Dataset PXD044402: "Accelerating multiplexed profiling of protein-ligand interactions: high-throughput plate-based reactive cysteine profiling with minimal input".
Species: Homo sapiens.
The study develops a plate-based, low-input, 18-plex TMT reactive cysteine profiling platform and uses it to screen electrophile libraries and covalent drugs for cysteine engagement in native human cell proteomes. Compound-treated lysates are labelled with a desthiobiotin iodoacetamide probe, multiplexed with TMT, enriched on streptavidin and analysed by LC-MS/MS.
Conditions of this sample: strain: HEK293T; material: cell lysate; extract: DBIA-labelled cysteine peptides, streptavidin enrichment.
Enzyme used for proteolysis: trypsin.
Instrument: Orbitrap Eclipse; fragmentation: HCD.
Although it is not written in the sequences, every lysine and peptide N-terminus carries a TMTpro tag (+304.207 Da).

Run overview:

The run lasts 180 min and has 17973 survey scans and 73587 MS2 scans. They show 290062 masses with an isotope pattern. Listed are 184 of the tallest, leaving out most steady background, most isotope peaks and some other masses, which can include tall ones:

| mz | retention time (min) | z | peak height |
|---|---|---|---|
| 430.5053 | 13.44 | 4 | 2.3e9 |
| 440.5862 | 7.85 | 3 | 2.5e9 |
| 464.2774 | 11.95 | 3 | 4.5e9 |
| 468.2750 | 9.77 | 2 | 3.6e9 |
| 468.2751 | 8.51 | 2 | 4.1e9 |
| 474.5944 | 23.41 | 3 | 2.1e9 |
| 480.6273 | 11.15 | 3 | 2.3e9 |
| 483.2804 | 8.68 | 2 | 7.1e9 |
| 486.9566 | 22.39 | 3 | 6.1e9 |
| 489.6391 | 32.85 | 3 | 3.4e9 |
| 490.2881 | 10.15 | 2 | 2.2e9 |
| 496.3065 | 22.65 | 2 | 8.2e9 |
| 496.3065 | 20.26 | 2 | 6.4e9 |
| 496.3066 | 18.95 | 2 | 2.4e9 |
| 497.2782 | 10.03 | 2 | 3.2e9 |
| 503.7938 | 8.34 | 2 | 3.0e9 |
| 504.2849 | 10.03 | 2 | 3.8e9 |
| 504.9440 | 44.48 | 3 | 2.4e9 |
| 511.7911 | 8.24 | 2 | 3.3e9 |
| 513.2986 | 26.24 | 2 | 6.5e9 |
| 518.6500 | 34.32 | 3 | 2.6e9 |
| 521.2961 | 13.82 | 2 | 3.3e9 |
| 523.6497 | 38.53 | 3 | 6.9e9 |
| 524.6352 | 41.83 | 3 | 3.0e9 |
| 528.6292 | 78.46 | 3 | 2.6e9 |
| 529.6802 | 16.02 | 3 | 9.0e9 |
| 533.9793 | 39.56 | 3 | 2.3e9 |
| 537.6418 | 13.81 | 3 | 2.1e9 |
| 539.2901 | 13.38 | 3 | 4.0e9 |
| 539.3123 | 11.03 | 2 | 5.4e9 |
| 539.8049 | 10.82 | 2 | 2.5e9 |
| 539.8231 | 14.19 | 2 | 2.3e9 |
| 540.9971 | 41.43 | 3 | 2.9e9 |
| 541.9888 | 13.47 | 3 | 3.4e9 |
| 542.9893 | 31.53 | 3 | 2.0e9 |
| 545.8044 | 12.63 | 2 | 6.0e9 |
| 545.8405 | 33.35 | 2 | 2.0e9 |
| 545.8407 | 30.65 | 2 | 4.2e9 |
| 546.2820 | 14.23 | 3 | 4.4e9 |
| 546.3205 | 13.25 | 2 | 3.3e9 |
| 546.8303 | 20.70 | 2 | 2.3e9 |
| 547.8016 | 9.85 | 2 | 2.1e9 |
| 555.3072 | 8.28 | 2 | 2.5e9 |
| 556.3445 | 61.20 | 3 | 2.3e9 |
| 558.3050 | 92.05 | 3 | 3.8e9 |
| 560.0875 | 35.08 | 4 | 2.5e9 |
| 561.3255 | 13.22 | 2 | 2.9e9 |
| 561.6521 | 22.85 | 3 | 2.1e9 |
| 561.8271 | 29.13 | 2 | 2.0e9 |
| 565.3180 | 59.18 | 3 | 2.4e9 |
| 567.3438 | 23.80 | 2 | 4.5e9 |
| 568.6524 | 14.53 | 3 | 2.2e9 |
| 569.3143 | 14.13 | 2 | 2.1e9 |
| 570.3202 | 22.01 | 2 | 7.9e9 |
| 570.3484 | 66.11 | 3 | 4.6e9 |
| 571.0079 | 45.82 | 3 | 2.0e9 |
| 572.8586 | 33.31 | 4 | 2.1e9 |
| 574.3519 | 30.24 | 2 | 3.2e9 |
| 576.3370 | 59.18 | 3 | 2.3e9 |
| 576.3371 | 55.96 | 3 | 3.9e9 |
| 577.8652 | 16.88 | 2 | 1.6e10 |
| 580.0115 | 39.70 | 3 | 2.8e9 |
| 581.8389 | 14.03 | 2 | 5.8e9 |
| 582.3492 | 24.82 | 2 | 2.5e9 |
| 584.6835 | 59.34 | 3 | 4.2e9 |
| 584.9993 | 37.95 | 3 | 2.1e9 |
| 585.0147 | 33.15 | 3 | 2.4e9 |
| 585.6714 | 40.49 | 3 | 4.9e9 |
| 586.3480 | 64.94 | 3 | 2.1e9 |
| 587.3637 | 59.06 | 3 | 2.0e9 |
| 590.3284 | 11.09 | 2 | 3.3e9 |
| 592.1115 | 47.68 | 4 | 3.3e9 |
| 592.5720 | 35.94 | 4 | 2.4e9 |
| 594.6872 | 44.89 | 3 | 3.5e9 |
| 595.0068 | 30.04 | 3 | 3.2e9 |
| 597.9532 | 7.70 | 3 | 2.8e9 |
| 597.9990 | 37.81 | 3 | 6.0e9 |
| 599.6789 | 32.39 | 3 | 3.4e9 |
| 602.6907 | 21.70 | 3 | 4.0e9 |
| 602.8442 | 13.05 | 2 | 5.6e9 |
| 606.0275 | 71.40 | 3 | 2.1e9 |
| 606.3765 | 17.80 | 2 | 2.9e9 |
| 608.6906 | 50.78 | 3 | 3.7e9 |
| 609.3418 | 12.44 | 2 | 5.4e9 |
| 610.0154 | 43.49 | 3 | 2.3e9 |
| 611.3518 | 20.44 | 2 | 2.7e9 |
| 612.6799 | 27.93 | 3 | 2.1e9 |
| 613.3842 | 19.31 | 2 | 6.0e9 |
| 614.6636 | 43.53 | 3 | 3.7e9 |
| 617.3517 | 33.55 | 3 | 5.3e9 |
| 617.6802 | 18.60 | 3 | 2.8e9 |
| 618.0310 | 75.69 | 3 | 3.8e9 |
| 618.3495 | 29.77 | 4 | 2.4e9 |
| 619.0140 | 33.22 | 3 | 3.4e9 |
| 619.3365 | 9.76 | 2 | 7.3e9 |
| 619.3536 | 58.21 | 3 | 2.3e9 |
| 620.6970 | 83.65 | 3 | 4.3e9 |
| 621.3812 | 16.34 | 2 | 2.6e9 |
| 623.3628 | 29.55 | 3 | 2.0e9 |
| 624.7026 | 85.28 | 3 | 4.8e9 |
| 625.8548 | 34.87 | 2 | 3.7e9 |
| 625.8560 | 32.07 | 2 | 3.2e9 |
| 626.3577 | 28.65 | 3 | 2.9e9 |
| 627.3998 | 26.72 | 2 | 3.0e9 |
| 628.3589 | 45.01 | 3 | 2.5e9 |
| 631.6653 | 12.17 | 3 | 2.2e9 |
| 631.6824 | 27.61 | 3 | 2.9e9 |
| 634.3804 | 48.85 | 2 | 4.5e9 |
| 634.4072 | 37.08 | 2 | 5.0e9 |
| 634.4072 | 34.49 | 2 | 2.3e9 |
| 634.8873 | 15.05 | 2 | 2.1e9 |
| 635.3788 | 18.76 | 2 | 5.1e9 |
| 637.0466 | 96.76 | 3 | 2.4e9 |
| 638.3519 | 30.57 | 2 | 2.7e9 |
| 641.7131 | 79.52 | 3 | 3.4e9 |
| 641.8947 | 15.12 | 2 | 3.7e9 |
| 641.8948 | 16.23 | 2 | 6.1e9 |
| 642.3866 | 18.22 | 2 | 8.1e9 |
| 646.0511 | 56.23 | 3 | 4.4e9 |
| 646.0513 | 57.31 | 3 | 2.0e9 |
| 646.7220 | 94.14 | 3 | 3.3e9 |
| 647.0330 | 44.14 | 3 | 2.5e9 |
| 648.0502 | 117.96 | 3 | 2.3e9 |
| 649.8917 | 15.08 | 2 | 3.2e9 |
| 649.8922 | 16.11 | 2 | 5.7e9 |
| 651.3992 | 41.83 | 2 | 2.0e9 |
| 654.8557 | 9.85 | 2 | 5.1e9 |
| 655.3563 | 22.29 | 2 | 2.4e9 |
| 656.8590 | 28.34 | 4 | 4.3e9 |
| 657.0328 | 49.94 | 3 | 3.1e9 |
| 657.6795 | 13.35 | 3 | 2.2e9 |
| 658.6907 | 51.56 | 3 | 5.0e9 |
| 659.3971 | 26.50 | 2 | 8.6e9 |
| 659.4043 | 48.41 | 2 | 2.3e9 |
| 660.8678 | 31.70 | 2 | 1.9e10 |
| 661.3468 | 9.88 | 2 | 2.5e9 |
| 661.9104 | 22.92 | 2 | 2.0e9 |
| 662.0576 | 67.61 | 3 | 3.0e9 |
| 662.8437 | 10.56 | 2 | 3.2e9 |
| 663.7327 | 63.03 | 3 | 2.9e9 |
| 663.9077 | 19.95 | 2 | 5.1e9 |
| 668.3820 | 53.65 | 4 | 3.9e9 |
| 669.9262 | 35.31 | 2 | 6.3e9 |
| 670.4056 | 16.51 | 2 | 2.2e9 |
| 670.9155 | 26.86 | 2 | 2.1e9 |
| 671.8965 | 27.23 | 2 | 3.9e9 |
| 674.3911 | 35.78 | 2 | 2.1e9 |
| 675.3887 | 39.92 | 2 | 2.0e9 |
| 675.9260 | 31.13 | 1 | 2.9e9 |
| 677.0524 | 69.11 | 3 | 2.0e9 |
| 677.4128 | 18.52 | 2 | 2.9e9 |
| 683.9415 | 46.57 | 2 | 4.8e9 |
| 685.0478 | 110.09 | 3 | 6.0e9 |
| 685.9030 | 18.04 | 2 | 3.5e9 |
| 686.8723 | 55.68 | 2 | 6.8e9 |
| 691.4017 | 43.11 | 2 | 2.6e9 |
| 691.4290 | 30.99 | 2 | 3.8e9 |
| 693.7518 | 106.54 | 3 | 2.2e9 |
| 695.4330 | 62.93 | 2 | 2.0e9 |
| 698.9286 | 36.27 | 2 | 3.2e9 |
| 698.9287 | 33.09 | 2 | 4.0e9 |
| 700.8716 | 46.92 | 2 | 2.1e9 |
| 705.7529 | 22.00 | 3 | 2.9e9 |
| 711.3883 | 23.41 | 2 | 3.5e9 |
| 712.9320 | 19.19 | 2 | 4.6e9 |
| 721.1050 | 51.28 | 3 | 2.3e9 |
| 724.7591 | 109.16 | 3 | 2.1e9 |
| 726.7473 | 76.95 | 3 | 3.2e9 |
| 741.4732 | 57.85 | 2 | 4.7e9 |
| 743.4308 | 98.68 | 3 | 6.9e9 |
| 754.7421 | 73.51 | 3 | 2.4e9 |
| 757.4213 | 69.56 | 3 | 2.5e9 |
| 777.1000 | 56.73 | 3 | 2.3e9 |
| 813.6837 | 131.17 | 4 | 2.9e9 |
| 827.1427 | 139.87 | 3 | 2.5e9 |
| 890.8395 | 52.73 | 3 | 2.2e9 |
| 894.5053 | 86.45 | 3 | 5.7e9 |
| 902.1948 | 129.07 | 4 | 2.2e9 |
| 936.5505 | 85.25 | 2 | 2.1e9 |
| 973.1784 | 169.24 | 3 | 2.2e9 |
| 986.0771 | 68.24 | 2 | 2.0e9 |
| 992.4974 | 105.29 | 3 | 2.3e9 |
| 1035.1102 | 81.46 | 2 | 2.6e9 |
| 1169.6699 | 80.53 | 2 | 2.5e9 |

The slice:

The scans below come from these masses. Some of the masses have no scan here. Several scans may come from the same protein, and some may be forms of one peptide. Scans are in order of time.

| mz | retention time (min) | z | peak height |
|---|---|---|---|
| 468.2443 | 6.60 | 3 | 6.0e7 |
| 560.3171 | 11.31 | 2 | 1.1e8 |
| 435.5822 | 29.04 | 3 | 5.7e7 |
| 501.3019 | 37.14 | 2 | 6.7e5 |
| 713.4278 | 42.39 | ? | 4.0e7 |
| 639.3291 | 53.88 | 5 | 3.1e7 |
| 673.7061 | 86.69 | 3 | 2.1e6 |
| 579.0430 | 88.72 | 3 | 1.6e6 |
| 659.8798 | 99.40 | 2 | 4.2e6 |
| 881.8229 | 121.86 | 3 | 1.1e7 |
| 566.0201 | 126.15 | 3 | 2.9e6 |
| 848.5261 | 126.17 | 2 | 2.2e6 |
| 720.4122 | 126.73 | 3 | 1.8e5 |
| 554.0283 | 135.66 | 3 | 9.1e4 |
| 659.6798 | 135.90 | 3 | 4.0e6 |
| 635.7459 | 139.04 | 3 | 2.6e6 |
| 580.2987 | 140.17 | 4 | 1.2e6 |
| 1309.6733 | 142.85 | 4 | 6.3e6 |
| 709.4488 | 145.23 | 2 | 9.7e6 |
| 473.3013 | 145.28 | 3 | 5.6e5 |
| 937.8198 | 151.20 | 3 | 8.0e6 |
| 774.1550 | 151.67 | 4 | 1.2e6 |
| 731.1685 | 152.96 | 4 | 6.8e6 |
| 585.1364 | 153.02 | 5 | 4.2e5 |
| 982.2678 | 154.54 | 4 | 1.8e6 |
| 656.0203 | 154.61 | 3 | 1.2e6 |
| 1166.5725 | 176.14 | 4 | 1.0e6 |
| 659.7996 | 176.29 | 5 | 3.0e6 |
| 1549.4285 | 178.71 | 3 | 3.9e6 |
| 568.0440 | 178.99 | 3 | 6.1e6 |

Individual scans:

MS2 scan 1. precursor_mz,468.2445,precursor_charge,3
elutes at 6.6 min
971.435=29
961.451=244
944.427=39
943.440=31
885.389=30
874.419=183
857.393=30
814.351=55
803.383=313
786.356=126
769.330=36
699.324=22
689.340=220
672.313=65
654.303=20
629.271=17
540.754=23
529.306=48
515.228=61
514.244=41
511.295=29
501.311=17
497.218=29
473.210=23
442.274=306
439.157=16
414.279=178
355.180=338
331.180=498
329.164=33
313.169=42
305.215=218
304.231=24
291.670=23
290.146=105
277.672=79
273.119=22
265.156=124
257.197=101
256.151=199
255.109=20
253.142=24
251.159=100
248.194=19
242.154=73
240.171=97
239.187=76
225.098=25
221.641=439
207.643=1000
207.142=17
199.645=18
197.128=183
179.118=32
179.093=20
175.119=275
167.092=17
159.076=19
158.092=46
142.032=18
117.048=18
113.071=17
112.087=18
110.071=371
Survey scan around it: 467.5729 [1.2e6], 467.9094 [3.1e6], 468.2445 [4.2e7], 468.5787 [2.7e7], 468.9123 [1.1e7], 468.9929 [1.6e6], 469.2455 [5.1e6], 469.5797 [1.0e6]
Candidates, best first: no reliable match

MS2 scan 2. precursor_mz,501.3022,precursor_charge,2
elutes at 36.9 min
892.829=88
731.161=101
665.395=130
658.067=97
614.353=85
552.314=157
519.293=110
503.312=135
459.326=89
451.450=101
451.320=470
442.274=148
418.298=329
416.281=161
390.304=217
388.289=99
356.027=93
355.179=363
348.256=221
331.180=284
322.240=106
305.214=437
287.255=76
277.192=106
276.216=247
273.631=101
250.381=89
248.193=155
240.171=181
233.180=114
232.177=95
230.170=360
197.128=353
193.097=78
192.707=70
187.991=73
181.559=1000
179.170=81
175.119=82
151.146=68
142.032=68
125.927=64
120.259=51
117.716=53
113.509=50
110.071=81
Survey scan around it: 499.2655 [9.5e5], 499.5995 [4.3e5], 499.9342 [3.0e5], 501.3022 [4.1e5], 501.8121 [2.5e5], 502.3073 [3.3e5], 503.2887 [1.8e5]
Candidates, best first: not identified

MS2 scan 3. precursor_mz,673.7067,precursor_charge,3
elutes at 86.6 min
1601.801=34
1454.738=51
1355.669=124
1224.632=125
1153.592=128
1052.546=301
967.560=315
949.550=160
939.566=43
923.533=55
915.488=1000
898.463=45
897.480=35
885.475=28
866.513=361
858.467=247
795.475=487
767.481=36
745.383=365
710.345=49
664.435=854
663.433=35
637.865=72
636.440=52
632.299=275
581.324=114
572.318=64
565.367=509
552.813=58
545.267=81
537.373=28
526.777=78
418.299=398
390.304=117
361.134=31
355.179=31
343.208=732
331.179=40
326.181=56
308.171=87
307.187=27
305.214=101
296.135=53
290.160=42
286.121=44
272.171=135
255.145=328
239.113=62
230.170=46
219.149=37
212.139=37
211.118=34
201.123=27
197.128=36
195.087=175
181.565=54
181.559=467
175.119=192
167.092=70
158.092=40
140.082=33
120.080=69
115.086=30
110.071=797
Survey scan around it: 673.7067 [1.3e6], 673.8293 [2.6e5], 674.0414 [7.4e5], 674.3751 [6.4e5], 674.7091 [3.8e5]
Candidates, best first:
#1 IFVMATHGLLSSDAPR - 0.99
Assignments: y1+ 175.119 | y2+ 272.171 | y3+ 343.208 | y5+ 545.267 | y6+ 632.299 | y7+ 745.383 | y8+ 858.467 | y9+ 915.488 | y10+ 1052.546 | y10++ 526.777 | y11+ 1153.592 | y12+ 1224.632 | y13+ 1355.669 | y14+ 1454.738 | y15+ 1601.801 | b1+ 418.299 | b2+ 565.367 | b3+ 664.435 | b4+ 795.475 | b5+ 866.513 | b6+ 967.560 | b7++ 552.813 | b8++ 581.324 | b9++ 637.865 | y1-NH3+ 158.092 | y2-NH3+ 255.145 | y3-NH3+ 326.181 | y9-H2O+ 897.480 | y9-NH3+ 898.463 | b6-H2O+ 949.550 | b8-H2O++ 572.318 | a1+ 390.304 | a2+ 537.373 | a3+ 636.440 | a4+ 767.481 | a6+ 939.566 | internal-HG-CO 167.092 | internal-HG 195.087 | internal-LS 201.123 | internal-TH-CO 211.118 | internal-TH 239.113 | internal-THG 296.135 | internal-HGL 308.171 | internal-SSDA 361.134 | imm H 110.071 | imm F 120.080 | whole tag 305.214

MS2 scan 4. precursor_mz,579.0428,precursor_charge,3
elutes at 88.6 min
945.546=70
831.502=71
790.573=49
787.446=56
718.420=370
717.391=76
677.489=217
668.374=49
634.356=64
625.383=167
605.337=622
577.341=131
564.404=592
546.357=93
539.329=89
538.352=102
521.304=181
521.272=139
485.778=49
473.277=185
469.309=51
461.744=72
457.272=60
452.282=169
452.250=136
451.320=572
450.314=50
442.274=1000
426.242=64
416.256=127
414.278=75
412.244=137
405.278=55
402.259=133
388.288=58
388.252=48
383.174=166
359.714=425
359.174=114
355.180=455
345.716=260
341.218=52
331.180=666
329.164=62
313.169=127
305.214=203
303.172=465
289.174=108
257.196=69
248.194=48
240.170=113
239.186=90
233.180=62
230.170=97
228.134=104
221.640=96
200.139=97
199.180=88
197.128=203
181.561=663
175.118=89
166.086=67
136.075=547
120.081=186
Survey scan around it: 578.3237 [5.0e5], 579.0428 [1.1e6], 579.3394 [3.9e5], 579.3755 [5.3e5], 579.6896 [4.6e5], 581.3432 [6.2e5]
Candidates, best first:
#1 HYLINILLK - 0.99
Assignments: y1+ 451.320 | y2+ 564.404 | y3+ 677.489 | y4+ 790.573 | b1+ 442.274 | b1++ 221.640 | b2+ 605.337 | b2++ 303.172 | b3+ 718.420 | b3++ 359.714 | b4+ 831.502 | b4++ 416.256 | b5+ 945.546 | b5++ 473.277 | b6-NH3++ 521.304 | a1+ 414.278 | a2+ 577.341 | internal-IN-CO 200.139 | internal-IN 228.134 | internal-LIN 341.218 | imm Y 136.075 | whole tag 305.214

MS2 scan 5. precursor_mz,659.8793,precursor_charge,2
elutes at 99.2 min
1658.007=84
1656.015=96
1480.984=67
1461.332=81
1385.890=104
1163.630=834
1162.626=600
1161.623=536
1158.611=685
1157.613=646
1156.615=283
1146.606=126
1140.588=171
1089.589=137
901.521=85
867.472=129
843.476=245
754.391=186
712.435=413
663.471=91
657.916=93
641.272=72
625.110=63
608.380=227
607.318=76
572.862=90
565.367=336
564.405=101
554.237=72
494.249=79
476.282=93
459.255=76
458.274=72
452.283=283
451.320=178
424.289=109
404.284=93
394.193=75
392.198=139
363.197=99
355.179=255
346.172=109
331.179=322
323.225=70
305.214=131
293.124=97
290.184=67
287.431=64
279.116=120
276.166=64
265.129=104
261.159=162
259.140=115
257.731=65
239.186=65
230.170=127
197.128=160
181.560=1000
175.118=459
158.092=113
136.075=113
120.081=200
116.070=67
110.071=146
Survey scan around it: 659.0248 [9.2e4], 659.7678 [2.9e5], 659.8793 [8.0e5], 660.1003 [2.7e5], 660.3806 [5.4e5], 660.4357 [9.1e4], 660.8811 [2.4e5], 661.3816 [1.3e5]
Candidates, best first:
#1 FIFMLSTR - 0.99
Assignments: y1+ 175.118 | y2+ 276.166 | y3+ 363.197 | y4+ 476.282 | y5+ 607.318 | y6+ 754.391 | y7+ 867.472 | b1+ 452.283 | b2+ 565.367 | b3+ 712.435 | b4+ 843.476 | y1-NH3+ 158.092 | y2-NH3+ 259.140 | y3-NH3+ 346.172 | y4-H2O+ 458.274 | y4-NH3+ 459.255 | a1+ 424.289 | internal-IFM 392.198 | imm F 120.081 | whole tag 305.214

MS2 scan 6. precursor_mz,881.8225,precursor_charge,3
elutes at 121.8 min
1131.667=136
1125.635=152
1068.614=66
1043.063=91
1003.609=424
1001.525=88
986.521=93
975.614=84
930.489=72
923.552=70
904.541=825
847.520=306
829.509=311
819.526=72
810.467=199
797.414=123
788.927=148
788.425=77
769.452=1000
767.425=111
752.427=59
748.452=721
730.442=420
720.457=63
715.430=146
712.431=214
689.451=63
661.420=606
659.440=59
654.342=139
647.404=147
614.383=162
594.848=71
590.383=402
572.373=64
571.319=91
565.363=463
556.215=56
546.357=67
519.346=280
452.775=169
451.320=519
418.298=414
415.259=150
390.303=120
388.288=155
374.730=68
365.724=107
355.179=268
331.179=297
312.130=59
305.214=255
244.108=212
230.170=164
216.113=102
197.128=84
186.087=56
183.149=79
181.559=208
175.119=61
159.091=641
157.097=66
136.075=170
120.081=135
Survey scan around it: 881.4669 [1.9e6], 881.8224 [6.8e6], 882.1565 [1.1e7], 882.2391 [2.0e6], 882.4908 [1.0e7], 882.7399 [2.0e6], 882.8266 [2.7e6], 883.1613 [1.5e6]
Candidates, best first:
#1 LTAASVGVQGSGWGWLGFNK - 0.99
Assignments: y1+ 451.320 | y2+ 565.363 | y3+ 712.431 | y4+ 769.452 | y6+ 1068.614 | y7+ 1125.635 | b1+ 418.298 | b2+ 519.346 | b3+ 590.383 | b4+ 661.420 | b5+ 748.452 | b6+ 847.520 | b7+ 904.541 | b8+ 1003.609 | b9+ 1131.667 | y4-NH3+ 752.427 | b3-H2O+ 572.373 | b5-H2O+ 730.442 | b6-H2O+ 829.509 | a1+ 390.303 | a5+ 720.457 | a6+ 819.526 | a8+ 975.614 | internal-VG 157.097 | internal-QG 186.087 | internal-GW-CO 216.113 | internal-GW 244.108 | imm F 120.081 | imm W 159.091 | whole tag 305.214

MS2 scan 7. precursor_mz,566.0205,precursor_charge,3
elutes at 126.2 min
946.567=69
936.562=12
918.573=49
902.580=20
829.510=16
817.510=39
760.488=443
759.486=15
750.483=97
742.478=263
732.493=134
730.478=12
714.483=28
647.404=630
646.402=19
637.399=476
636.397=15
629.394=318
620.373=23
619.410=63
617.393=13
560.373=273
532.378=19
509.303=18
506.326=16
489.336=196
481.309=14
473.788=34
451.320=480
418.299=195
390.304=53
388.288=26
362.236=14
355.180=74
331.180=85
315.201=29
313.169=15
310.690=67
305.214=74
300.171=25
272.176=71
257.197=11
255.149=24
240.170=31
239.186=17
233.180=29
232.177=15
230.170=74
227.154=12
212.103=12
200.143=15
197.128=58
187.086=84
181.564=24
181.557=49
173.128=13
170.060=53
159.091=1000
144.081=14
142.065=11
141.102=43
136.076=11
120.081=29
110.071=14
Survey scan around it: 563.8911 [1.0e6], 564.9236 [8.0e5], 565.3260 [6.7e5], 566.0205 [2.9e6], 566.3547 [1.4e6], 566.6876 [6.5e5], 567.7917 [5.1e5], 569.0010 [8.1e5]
Candidates, best first:
#1 LAASLWLWK - 0.99
Assignments: y1+ 451.320 | y2+ 637.399 | y3+ 750.483 | y4+ 936.562 | b1+ 418.299 | b2+ 489.336 | b3+ 560.373 | b4+ 647.404 | b5+ 760.488 | b6+ 946.567 | y2-NH3+ 620.373 | y2-NH3++ 310.690 | b4-H2O+ 629.394 | b5-H2O+ 742.478 | a1+ 390.304 | a3+ 532.378 | a4+ 619.410 | a5+ 732.493 | a6+ 918.573 | internal-LW-CO 272.176 | internal-LW 300.171 | imm W 159.091 | whole tag 305.214

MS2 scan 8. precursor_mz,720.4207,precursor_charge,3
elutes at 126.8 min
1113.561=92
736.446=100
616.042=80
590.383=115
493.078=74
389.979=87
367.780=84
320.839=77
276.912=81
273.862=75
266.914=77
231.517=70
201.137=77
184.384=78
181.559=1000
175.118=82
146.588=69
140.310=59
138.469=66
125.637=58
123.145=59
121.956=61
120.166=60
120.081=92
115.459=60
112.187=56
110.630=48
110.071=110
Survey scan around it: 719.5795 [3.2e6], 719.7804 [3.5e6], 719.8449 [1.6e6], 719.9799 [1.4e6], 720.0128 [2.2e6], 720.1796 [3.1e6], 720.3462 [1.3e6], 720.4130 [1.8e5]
Candidates, best first: unassigned

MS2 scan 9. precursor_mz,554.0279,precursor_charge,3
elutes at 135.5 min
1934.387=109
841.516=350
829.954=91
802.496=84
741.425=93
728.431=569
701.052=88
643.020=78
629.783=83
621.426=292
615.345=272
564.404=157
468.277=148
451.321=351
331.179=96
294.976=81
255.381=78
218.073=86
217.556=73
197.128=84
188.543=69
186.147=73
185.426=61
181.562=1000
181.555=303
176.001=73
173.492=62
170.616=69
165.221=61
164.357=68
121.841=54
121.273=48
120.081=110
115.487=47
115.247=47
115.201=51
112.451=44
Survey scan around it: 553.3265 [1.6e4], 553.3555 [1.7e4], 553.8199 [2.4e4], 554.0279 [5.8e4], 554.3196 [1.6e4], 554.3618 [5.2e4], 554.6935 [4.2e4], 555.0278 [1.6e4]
Candidates, best first:
#1 YFLLVVGLK - 0.98
Assignments: y1+ 451.321 | y2+ 564.404 | y3+ 621.426 | b1+ 468.277 | b2+ 615.345 | b3+ 728.431 | b4+ 841.516 | imm F 120.081

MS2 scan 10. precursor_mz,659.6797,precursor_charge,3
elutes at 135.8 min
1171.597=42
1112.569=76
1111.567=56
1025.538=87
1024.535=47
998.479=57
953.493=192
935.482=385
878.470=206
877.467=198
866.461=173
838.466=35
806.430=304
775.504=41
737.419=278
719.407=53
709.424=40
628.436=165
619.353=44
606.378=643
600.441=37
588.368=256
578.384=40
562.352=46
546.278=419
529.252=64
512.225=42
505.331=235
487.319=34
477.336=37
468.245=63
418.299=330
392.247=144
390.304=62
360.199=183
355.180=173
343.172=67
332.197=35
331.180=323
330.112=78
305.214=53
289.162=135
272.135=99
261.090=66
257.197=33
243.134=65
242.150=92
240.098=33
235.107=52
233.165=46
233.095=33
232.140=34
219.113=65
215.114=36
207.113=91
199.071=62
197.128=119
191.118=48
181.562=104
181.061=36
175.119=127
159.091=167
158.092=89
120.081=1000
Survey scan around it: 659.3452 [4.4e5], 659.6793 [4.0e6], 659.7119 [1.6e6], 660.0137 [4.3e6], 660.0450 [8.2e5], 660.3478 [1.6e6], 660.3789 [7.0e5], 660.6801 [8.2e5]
Candidates, best first:
#1 SLTMESFAFLWAGGR - 0.99
Assignments: y1+ 175.119 | y2+ 232.140 | y3+ 289.162 | y4+ 360.199 | y5+ 546.278 | y7+ 806.430 | y8+ 877.467 | y9+ 1024.535 | y10+ 1111.567 | b1+ 392.247 | b2+ 505.331 | b3+ 606.378 | b4+ 737.419 | b5+ 866.461 | b6+ 953.493 | b8+ 1171.597 | y1-NH3+ 158.092 | y2-NH3+ 215.114 | y3-NH3+ 272.135 | y4-NH3+ 343.172 | y5-NH3+ 529.252 | b2-H2O+ 487.319 | b3-H2O+ 588.368 | b4-H2O+ 719.407 | b6-H2O+ 935.482 | a2+ 477.336 | a3+ 578.384 | a4+ 709.424 | a5+ 838.466 | internal-FA-CO 191.118 | internal-SF-CO 207.113 | internal-FA 219.113 | internal-TM 233.095 | internal-SF 235.107 | internal-ME 261.090 | internal-AFL 332.197 | imm F 120.081 | imm W 159.091 | whole tag 305.214 | y8+ M+1 878.470 | y10+ M+1 1112.569

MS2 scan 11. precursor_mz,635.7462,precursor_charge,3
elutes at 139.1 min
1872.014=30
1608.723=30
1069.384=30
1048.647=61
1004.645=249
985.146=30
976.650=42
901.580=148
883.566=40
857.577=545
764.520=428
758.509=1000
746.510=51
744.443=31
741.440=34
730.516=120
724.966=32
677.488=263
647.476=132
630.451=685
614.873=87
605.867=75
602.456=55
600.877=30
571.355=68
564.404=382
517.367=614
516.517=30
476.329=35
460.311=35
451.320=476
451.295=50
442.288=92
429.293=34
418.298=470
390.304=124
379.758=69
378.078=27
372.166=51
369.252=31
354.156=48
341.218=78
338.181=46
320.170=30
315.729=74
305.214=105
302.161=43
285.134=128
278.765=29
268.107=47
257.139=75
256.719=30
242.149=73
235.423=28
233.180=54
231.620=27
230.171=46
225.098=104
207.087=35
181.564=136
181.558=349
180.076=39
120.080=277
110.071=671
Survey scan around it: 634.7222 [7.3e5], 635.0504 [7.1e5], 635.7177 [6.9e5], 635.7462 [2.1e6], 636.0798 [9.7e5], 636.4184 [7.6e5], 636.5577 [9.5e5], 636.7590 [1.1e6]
Candidates, best first:
#1 IVLQVFHSLLK - 0.99
Assignments: y1+ 451.320 | y2+ 564.404 | y3+ 677.488 | y4+ 764.520 | y5+ 901.580 | y5++ 451.295 | y6+ 1048.647 | b1+ 418.298 | b2+ 517.367 | b3+ 630.451 | b4+ 758.509 | b5+ 857.577 | b6+ 1004.645 | b7++ 571.355 | b8++ 614.873 | y4-H2O+ 746.510 | y5-H2O+ 883.566 | y5-H2O++ 442.288 | b8-H2O++ 605.867 | a1+ 390.304 | a3+ 602.456 | a4+ 730.516 | a6+ 976.650 | internal-HS-H2O 207.087 | internal-HS 225.098 | internal-LQ 242.149 | internal-FH-CO 257.139 | internal-FH 285.134 | internal-HSL-H2O 320.170 | internal-HSL 338.181 | internal-VLQ 341.218 | internal-FHS-H2O 354.156 | internal-FHS 372.166 | imm H 110.071 | imm F 120.080 | whole tag 305.214

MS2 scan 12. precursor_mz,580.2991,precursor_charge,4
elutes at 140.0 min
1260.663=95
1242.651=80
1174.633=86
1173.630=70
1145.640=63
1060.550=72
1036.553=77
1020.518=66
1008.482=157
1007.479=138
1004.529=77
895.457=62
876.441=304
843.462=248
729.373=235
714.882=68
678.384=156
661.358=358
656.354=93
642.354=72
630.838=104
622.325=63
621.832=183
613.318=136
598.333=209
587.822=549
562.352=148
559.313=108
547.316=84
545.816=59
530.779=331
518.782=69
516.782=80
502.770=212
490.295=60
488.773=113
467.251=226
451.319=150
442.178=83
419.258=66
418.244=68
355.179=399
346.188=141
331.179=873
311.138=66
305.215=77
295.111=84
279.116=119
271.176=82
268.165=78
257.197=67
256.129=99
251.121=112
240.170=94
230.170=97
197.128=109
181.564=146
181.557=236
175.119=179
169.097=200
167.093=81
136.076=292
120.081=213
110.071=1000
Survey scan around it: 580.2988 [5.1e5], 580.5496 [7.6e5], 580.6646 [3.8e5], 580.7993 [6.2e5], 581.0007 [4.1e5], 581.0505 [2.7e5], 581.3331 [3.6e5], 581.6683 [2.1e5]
Candidates, best first:
#1 RDDLEALGHMFMYFLR - 0.99
Assignments: y1+ 175.119 | y4+ 598.333 | y5+ 729.373 | y6+ 876.441 | y7+ 1007.479 | b3++ 346.188 | b5++ 467.251 | b6+ 1004.529 | b6++ 502.770 | b7++ 559.313 | b8+ 1174.633 | b8++ 587.822 | b9++ 656.354 | y2-NH3+ 271.176 | y3-NH3+ 418.244 | internal-MF-CO 251.121 | internal-MF 279.116 | internal-MY 295.111 | internal-YF 311.138 | internal-FMY 442.178 | imm H 110.071 | imm F 120.081 | imm Y 136.076 | whole tag 305.215 | y7+ M+1 1008.482

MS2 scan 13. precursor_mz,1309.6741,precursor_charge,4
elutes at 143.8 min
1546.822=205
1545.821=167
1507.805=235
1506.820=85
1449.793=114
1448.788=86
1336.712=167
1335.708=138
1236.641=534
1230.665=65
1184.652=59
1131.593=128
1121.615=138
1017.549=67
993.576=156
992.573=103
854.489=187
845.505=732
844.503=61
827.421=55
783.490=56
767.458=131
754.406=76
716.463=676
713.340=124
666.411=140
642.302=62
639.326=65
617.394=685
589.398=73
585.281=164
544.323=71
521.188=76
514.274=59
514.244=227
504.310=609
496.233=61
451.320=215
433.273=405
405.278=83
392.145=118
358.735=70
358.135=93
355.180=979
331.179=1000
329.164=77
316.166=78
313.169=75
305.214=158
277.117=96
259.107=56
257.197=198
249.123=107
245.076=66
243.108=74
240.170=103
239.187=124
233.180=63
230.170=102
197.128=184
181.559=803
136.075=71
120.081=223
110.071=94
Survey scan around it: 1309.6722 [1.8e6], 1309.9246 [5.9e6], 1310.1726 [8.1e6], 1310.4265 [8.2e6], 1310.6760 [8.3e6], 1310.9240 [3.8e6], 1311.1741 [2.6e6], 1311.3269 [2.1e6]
Candidates, best first: no reliable match

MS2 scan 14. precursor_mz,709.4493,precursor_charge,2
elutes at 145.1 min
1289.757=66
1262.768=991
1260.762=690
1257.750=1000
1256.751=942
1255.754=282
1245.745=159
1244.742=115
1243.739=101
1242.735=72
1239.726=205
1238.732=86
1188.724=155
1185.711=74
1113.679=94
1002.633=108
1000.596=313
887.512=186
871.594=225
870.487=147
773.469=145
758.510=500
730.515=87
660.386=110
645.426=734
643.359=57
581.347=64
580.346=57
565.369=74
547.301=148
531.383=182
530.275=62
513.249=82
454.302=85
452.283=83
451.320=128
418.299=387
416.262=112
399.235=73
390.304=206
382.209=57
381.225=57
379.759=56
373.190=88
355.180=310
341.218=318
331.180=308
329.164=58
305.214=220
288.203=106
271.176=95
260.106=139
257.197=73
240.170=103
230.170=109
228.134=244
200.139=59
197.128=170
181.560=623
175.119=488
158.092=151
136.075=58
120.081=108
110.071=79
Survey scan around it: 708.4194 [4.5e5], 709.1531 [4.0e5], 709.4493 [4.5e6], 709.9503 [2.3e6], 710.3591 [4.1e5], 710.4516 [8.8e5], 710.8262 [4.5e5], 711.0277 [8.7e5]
Candidates, best first:
#1 LLNILMQLR - 0.99
Assignments: y1+ 175.119 | y2+ 288.203 | y3+ 416.262 | y4+ 547.301 | y5+ 660.386 | y6+ 773.469 | y7+ 887.512 | y8+ 1000.596 | b1+ 418.299 | b2+ 531.383 | b3+ 645.426 | b4+ 758.510 | b5+ 871.594 | b6+ 1002.633 | y1-NH3+ 158.092 | y2-NH3+ 271.176 | y3-NH3+ 399.235 | y4-NH3+ 530.275 | y5-NH3+ 643.359 | y7-NH3+ 870.487 | a1+ 390.304 | a4+ 730.515 | internal-LNI 341.218 | internal-LMQ 373.190 | internal-LNIL 454.302 | whole tag 305.214

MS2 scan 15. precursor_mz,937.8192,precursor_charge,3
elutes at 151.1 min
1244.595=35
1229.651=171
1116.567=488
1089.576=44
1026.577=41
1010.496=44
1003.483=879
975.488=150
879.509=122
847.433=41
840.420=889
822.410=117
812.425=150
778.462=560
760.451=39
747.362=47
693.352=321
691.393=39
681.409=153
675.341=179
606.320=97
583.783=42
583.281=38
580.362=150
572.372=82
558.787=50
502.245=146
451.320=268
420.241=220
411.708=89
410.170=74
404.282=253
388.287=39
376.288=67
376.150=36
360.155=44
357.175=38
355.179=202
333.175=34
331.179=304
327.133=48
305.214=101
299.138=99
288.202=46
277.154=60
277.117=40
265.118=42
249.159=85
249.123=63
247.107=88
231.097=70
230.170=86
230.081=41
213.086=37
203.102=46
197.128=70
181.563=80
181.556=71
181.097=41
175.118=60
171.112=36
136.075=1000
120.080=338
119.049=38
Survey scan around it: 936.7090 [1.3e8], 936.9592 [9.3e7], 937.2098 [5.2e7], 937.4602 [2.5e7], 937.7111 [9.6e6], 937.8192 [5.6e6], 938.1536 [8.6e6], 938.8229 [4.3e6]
Candidates, best first:
#1 DWSFYLLYYTEFTPTEK - 0.99
Assignments: y1+ 451.320 | y2+ 580.362 | y3+ 681.409 | y4+ 778.462 | y5+ 879.509 | y6+ 1026.577 | b1+ 420.241 | b2+ 606.320 | b3+ 693.352 | b4+ 840.420 | b5+ 1003.483 | b6+ 1116.567 | b7+ 1229.651 | y4-H2O+ 760.451 | b3-H2O+ 675.341 | b4-H2O+ 822.410 | a4+ 812.425 | a5+ 975.488 | internal-TE-CO 203.102 | internal-TE-H2O 213.086 | internal-TE 231.097 | internal-YT-H2O 247.107 | internal-FT 249.123 | internal-YL-CO 249.159 | internal-YT 265.118 | internal-EF 277.117 | internal-YL 277.154 | internal-YY-CO 299.138 | internal-YY 327.133 | imm F 120.080 | imm Y 136.075 | whole tag 305.214

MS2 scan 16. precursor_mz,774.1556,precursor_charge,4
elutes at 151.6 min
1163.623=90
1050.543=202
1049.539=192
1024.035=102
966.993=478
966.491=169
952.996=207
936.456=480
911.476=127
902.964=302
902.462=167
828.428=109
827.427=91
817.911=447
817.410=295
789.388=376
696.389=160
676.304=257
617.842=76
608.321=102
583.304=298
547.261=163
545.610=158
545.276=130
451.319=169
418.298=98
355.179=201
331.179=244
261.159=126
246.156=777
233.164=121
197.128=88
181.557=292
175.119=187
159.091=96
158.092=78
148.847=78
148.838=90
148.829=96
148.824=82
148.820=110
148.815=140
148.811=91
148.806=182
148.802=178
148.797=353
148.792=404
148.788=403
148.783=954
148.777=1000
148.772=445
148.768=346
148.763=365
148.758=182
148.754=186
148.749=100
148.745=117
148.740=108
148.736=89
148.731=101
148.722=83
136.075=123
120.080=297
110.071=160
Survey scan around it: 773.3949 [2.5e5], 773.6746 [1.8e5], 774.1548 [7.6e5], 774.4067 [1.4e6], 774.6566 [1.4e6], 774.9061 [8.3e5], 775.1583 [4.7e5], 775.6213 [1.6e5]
Candidates, best first:
#1 YDIMHLRPMGDLGQLLFLEWDAR - 0.99
Assignments: y1+ 175.119 | y2+ 246.156 | y4+ 547.261 | y5+ 676.304 | y6+ 789.388 | y7+ 936.456 | y8+ 1049.539 | b2+ 583.304 | b3+ 696.389 | b4+ 827.427 | b11++ 817.410 | b11+++ 545.276 | b13++ 902.462 | b14++ 966.491 | y1-NH3+ 158.092 | imm H 110.071 | imm F 120.080 | imm Y 136.075 | imm W 159.091 | b11+++ M+1 545.610 | b11++ M+1 817.911 | b13++ M+1 902.964 | y8+ M+1 1050.543

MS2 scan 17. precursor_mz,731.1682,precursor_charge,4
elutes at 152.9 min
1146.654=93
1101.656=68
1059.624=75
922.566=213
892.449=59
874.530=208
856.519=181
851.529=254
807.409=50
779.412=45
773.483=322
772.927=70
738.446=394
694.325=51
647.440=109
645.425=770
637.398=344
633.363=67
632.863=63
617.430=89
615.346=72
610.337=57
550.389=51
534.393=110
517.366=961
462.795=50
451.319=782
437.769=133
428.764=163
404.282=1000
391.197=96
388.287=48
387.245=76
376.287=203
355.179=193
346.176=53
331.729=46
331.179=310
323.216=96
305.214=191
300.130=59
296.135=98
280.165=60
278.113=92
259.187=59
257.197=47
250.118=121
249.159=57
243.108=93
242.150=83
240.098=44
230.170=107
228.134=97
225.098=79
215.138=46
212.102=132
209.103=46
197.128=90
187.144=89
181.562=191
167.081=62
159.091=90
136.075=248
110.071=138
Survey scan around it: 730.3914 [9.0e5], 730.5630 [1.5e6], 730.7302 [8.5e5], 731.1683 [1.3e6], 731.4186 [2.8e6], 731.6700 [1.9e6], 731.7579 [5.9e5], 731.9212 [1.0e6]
Candidates, best first:
#1 VLQQTLNYINQGVSHALTWK - 0.99
Assignments: y1+ 451.319 | y2+ 637.398 | y3+ 738.446 | y4+ 851.529 | y5+ 922.566 | y6+ 1059.624 | y7+ 1146.654 | y11++ 772.927 | b1+ 404.282 | b2+ 517.366 | b3+ 645.425 | b4+ 773.483 | b5+ 874.530 | b7+ 1101.656 | b5-H2O+ 856.519 | a1+ 376.287 | a3+ 617.430 | internal-TL-CO 187.144 | internal-TL-H2O 197.128 | internal-HA 209.103 | internal-TL 215.138 | internal-SH 225.098 | internal-LN 228.134 | internal-LQ 242.150 | internal-NQ 243.108 | internal-NY-CO 250.118 | internal-NY 278.113 | internal-SHA 296.135 | internal-NQG 300.130 | internal-LNY 391.197 | imm H 110.071 | imm Y 136.075 | imm W 159.091 | whole tag 305.214

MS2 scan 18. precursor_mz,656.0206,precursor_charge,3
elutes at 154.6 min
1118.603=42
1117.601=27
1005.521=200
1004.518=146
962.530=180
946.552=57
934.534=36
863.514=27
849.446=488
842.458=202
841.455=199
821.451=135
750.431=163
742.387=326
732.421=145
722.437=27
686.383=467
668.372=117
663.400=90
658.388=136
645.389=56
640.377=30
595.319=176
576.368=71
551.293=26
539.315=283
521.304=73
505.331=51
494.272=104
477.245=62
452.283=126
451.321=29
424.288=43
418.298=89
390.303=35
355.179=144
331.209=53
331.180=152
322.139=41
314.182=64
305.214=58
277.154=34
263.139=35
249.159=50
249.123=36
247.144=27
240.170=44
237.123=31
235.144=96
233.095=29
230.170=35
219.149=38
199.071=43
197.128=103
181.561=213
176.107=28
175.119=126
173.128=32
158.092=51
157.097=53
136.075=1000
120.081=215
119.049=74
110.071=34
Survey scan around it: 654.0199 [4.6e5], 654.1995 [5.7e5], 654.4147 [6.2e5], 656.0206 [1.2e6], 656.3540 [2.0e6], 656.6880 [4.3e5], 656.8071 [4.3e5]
Candidates, best first:
#1 FSFYLYVFTYGVR - 0.99
Assignments: y1+ 175.119 | y3+ 331.209 | y4+ 494.272 | y5+ 595.319 | y6+ 742.387 | y7+ 841.455 | y8+ 1004.518 | y9+ 1117.601 | b1+ 452.283 | b2+ 539.315 | b3+ 686.383 | b4+ 849.446 | b5+ 962.530 | y1-NH3+ 158.092 | y3-NH3+ 314.182 | y4-NH3+ 477.245 | b2-H2O+ 521.304 | b3-H2O+ 668.372 | a1+ 424.288 | a3+ 658.388 | a4+ 821.451 | a5+ 934.534 | internal-GV 157.097 | internal-VF-CO 219.149 | internal-YV-CO 235.144 | internal-VF 247.144 | internal-FT 249.123 | internal-YL-CO 249.159 | internal-YV 263.139 | internal-YL 277.154 | internal-TYG 322.139 | imm F 120.081 | imm Y 136.075 | whole tag 305.214 | y7+ M+1 842.458

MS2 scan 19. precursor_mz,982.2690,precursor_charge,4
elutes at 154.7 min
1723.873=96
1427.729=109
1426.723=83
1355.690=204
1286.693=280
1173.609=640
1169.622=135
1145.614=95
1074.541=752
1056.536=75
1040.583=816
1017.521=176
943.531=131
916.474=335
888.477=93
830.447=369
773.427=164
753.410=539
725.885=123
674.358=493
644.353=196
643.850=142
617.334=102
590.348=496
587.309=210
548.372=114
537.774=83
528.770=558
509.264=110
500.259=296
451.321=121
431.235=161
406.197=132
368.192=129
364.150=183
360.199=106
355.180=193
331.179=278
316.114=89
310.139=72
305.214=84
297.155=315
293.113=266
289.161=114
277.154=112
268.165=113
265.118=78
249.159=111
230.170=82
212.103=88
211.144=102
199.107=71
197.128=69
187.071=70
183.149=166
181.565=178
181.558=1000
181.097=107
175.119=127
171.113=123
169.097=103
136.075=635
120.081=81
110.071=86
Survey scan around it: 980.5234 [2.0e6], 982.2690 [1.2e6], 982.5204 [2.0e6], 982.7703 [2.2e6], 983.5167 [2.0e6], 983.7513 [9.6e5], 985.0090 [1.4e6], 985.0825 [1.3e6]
Candidates, best first:
#1 GLDYYTGVIYEAVLLQTPAQAGEEPLGVGSVAAGGR - 0.99
Assignments: y1+ 175.119 | y3+ 289.161 | y4+ 360.199 | y5+ 431.235 | y7+ 617.334 | y8+ 674.358 | y9+ 773.427 | y10+ 830.447 | y11+ 943.531 | y12+ 1040.583 | y13+ 1169.622 | y15+ 1355.690 | y16+ 1426.723 | b3+ 590.348 | b4+ 753.410 | b5+ 916.474 | b6+ 1017.521 | b7+ 1074.541 | b8+ 1173.609 | b9+ 1286.693 | b7-H2O+ 1056.536 | a5+ 888.477 | a8+ 1145.614 | internal-PA 169.097 | internal-AV 171.113 | internal-TP-H2O 181.097 | internal-PL-CO 183.149 | internal-GE 187.071 | internal-TP 199.107 | internal-PL 211.144 | internal-IY-CO 249.159 | internal-YT 265.118 | internal-PLG 268.165 | internal-IY 277.154 | internal-YE 293.113 | internal-PAQ 297.155 | internal-GEE 316.114 | internal-YEA 364.150 | internal-PAQA 368.192 | internal-IYE 406.197 | imm Y 136.075 | whole tag 305.214 | y16+ M+1 1427.729

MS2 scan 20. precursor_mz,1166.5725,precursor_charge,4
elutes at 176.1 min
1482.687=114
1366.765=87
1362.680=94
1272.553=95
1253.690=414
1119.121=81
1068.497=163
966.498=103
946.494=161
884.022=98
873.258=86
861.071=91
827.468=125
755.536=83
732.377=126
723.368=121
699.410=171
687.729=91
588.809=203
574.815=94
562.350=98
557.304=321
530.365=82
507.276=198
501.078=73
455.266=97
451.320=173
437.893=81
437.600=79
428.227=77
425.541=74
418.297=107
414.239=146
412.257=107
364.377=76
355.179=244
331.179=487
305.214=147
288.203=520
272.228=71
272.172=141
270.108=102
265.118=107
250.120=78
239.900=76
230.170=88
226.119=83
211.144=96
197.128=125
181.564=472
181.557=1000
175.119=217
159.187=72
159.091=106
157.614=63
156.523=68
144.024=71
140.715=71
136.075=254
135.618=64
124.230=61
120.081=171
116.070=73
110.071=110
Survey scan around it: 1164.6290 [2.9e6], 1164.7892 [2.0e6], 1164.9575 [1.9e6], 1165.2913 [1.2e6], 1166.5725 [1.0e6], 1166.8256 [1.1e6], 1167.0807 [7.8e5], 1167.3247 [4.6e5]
Candidates, best first:
#1 SIGHQWYWTYEYTDYGGLIFNSYM(ox)LPPLFLEPGDLR selected as M+1 - 0.80
#2 SIGHQWYWTYEYTDYGGLIFN(deam)SYM(ox)LPPLFLEPGDLR - 0.05
A deamidated peptide is hard to tell from a heavier isotope of the unmodified one.
Assignments, taking the likeliest candidate: y1+ 175.119 | y2+ 288.203 | y5+ 557.304 | y8+ 946.494 | y11+ 1253.690 | y12+ 1366.765 | b3+ 562.350 | b4+ 699.410 | b5+ 827.468 | b5++ 414.239 | b6++ 507.276 | b7++ 588.809 | b8+ 1362.680 | b9++ 732.377 | b9-H2O++ 723.368 | internal-PGD 270.108 | internal-PPLF 455.266 | imm H 110.071 | imm F 120.081 | imm Y 136.075 | imm W 159.091 | whole tag 305.214

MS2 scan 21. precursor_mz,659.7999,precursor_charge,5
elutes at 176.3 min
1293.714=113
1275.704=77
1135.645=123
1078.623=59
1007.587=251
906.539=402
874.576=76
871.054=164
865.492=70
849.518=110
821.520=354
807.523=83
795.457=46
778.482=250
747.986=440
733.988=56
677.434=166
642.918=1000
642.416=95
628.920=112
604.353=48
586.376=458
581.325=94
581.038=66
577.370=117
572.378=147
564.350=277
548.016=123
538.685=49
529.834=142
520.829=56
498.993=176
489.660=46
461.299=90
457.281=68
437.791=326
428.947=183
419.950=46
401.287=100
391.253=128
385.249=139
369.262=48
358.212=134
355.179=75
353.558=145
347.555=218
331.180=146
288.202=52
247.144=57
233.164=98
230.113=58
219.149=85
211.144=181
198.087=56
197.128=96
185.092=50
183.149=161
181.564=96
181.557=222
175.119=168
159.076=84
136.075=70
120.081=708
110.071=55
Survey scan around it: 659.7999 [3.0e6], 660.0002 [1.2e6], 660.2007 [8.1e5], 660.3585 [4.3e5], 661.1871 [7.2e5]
Candidates, best first:
#1 KHPSLIPLFVFIGTGATGATLYLLR selected as M+1 - 0.99
Assignments: y1+ 175.119 | y2+ 288.202 | y3+ 401.287 | y4+ 564.350 | y5+ 677.434 | y6+ 778.482 | y7+ 849.518 | y8+ 906.539 | y9+ 1007.587 | y10+ 1078.623 | y11+ 1135.645 | y13+ 1293.714 | b1++ 369.262 | b2+ 874.576 | b2++ 437.791 | b4++ 529.834 | b4+++ 353.558 | b5++ 586.376 | b5+++ 391.253 | b6++ 642.918 | b6+++ 428.947 | b7+++ 461.299 | b8++ 747.986 | b8+++ 498.993 | b9++ 821.520 | b9+++ 548.016 | b10++ 871.054 | b10+++ 581.038 | y13-H2O+ 1275.704 | b4-H2O++ 520.829 | b5-H2O++ 577.370 | internal-GT 159.076 | internal-IP-CO 183.149 | internal-PS 185.092 | internal-IP 211.144 | internal-FV-CO 219.149 | internal-TGA 230.113 | internal-FV 247.144 | internal-PLF 358.212 | internal-PLFV 457.281 | internal-PLFVF 604.353 | imm H 110.071 | imm F 120.081 | imm Y 136.075

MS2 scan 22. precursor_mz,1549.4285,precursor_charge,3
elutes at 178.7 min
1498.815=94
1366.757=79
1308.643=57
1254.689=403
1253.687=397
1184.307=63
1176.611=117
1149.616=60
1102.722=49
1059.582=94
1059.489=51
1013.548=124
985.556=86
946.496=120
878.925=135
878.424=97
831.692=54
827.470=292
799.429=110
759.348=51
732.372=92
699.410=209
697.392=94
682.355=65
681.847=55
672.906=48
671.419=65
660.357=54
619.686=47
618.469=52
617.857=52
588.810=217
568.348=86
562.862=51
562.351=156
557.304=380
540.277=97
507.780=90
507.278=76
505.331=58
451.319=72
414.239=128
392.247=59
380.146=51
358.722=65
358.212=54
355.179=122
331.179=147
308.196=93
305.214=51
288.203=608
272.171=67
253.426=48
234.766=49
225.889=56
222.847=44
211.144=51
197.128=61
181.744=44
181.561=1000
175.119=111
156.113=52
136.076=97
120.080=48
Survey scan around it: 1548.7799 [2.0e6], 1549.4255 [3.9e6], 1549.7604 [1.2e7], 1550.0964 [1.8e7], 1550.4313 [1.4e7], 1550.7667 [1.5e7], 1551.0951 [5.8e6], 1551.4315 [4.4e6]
Candidates, best first:
#1 SIGHQWYWTYEYTDYGGLIFNSYMLPPLFLEPGDLR - 0.99
Assignments: y1+ 175.119 | y2+ 288.203 | y5+ 557.304 | y7+ 799.429 | y8+ 946.496 | y9+ 1059.582 | y11+ 1253.687 | b1+ 392.247 | b2+ 505.331 | b3+ 562.351 | b4+ 699.410 | b5+ 827.470 | b5++ 414.239 | b6+ 1013.548 | b6++ 507.278 | b7+ 1176.611 | b7++ 588.810 | b8++ 681.847 | b9++ 732.372 | b11++ 878.424 | y5-NH3+ 540.277 | b14-NH3++ 1059.489 | a4+ 671.419 | a6+ 985.556 | internal-LP 211.144 | internal-LPP 308.196 | internal-PLF 358.212 | internal-YTD 380.146 | internal-PPLFL 568.348 | internal-PPLFLE 697.392 | imm F 120.080 | imm Y 136.076 | whole tag 305.214 | b6++ M+1 507.780 | b8++ M+1 682.355 | b11++ M+1 878.925 | y11+ M+1 1254.689

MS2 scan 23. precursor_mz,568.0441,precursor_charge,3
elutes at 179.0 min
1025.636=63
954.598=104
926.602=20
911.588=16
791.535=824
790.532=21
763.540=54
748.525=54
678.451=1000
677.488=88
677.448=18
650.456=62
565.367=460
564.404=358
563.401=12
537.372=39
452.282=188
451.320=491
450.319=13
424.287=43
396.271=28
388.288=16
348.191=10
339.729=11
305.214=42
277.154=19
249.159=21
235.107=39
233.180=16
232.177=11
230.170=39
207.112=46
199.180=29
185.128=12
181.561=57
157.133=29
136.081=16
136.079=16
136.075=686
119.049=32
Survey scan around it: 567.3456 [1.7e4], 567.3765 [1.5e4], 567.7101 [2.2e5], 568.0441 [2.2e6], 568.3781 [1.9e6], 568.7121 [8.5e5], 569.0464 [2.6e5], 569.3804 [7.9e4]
Candidates, best first:
#1 FLLLYALLK - 0.99
Assignments: y1+ 451.320 | y2+ 564.404 | y3+ 677.488 | y4+ 748.525 | y5+ 911.588 | b1+ 452.282 | b2+ 565.367 | b3+ 678.451 | b4+ 791.535 | b5+ 954.598 | b6+ 1025.636 | a1+ 424.287 | a2+ 537.372 | a3+ 650.456 | a4+ 763.540 | a5+ 926.602 | internal-AL-CO 157.133 | internal-AL 185.128 | internal-YA-CO 207.112 | internal-YA 235.107 | internal-LY-CO 249.159 | internal-LY 277.154 | internal-LYA 348.191 | imm Y 136.075 | whole tag 305.214

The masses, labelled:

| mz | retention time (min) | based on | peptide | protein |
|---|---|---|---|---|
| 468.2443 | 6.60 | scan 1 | unassigned | - |
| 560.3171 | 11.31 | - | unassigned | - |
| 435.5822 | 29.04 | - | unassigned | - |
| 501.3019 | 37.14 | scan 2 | unassigned | - |
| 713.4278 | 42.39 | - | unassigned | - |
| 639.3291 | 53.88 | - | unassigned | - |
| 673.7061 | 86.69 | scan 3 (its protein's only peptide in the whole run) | IFVMATHGLLSSDAPR | PRPSAP2 (rests on one peptide) |
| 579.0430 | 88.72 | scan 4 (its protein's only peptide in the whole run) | HYLINILLK | RALGAPA2 (rests on one peptide) |
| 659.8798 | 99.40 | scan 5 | FIFMLSTR | SMARCA1 |
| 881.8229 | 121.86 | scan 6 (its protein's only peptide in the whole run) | LTAASVGVQGSGWGWLGFNK | SOD2 (rests on one peptide) |
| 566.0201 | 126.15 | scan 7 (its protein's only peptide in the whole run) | LAASLWLWK | ADNP (rests on one peptide) |
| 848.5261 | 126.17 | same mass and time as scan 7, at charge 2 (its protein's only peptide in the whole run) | LAASLWLWK | ADNP (rests on one peptide) |
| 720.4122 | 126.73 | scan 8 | unassigned | - |
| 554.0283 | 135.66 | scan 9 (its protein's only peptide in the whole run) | YFLLVVGLK | INTU (rests on one peptide) |
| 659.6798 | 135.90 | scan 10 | SLTMESFAFLWAGGR | HNRNPU |
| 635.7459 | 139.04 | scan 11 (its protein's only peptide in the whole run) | IVLQVFHSLLK | TRRAP (rests on one peptide) |
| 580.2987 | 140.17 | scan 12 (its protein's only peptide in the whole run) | RDDLEALGHMFMYFLR | CSNK1G1 (or a close relative) (rests on one peptide) |
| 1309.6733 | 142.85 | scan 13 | unassigned | - |
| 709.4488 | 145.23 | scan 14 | LLNILMQLR | SMARCA1 (or a close relative) |
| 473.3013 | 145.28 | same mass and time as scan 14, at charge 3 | LLNILMQLR | SMARCA1 (or a close relative) |
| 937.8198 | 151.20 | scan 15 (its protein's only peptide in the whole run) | DWSFYLLYYTEFTPTEK | B2M (rests on one peptide) |
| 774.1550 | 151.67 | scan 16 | YDIMHLRPMGDLGQLLFLEWDAR | NDUFA9 |
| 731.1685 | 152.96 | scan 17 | VLQQTLNYINQGVSHALTWK | IPO7 |
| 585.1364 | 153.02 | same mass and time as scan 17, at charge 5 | VLQQTLNYINQGVSHALTWK | IPO7 |
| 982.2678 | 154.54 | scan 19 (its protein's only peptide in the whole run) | GLDYYTGVIYEAVLLQTPAQAGEEPLGVGSVAAGGR | HARS1 (rests on one peptide) |
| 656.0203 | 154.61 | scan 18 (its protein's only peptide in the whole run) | FSFYLYVFTYGVR | CERS6 (rests on one peptide) |
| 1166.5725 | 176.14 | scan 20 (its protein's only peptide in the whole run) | SIGHQWYWTYEYTDYGGLIFNSYM(ox)LPPLFLEPGDLR selected as M+1 (uncertain) | MT-CO2 (rests on one peptide) |
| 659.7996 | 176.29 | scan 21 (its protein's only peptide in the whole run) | KHPSLIPLFVFIGTGATGATLYLLR selected as M+1 | NDUFA4 (rests on one peptide) |
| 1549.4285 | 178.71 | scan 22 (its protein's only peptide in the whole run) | SIGHQWYWTYEYTDYGGLIFNSYMLPPLFLEPGDLR | MT-CO2 (rests on one peptide) |
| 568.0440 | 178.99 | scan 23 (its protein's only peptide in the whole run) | FLLLYALLK | DDX56 (rests on one peptide) |

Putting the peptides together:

- Scans 5 and 14: 2 peptides of SWI/SNF-related matrix-associated actin-dependent regulator of chromatin subfamily A member 1 (SMARCA1, P28370). These scans cover residues 449-457 and 556-563 of its 1042 residues. 1 of the peptides could also come from a close relative.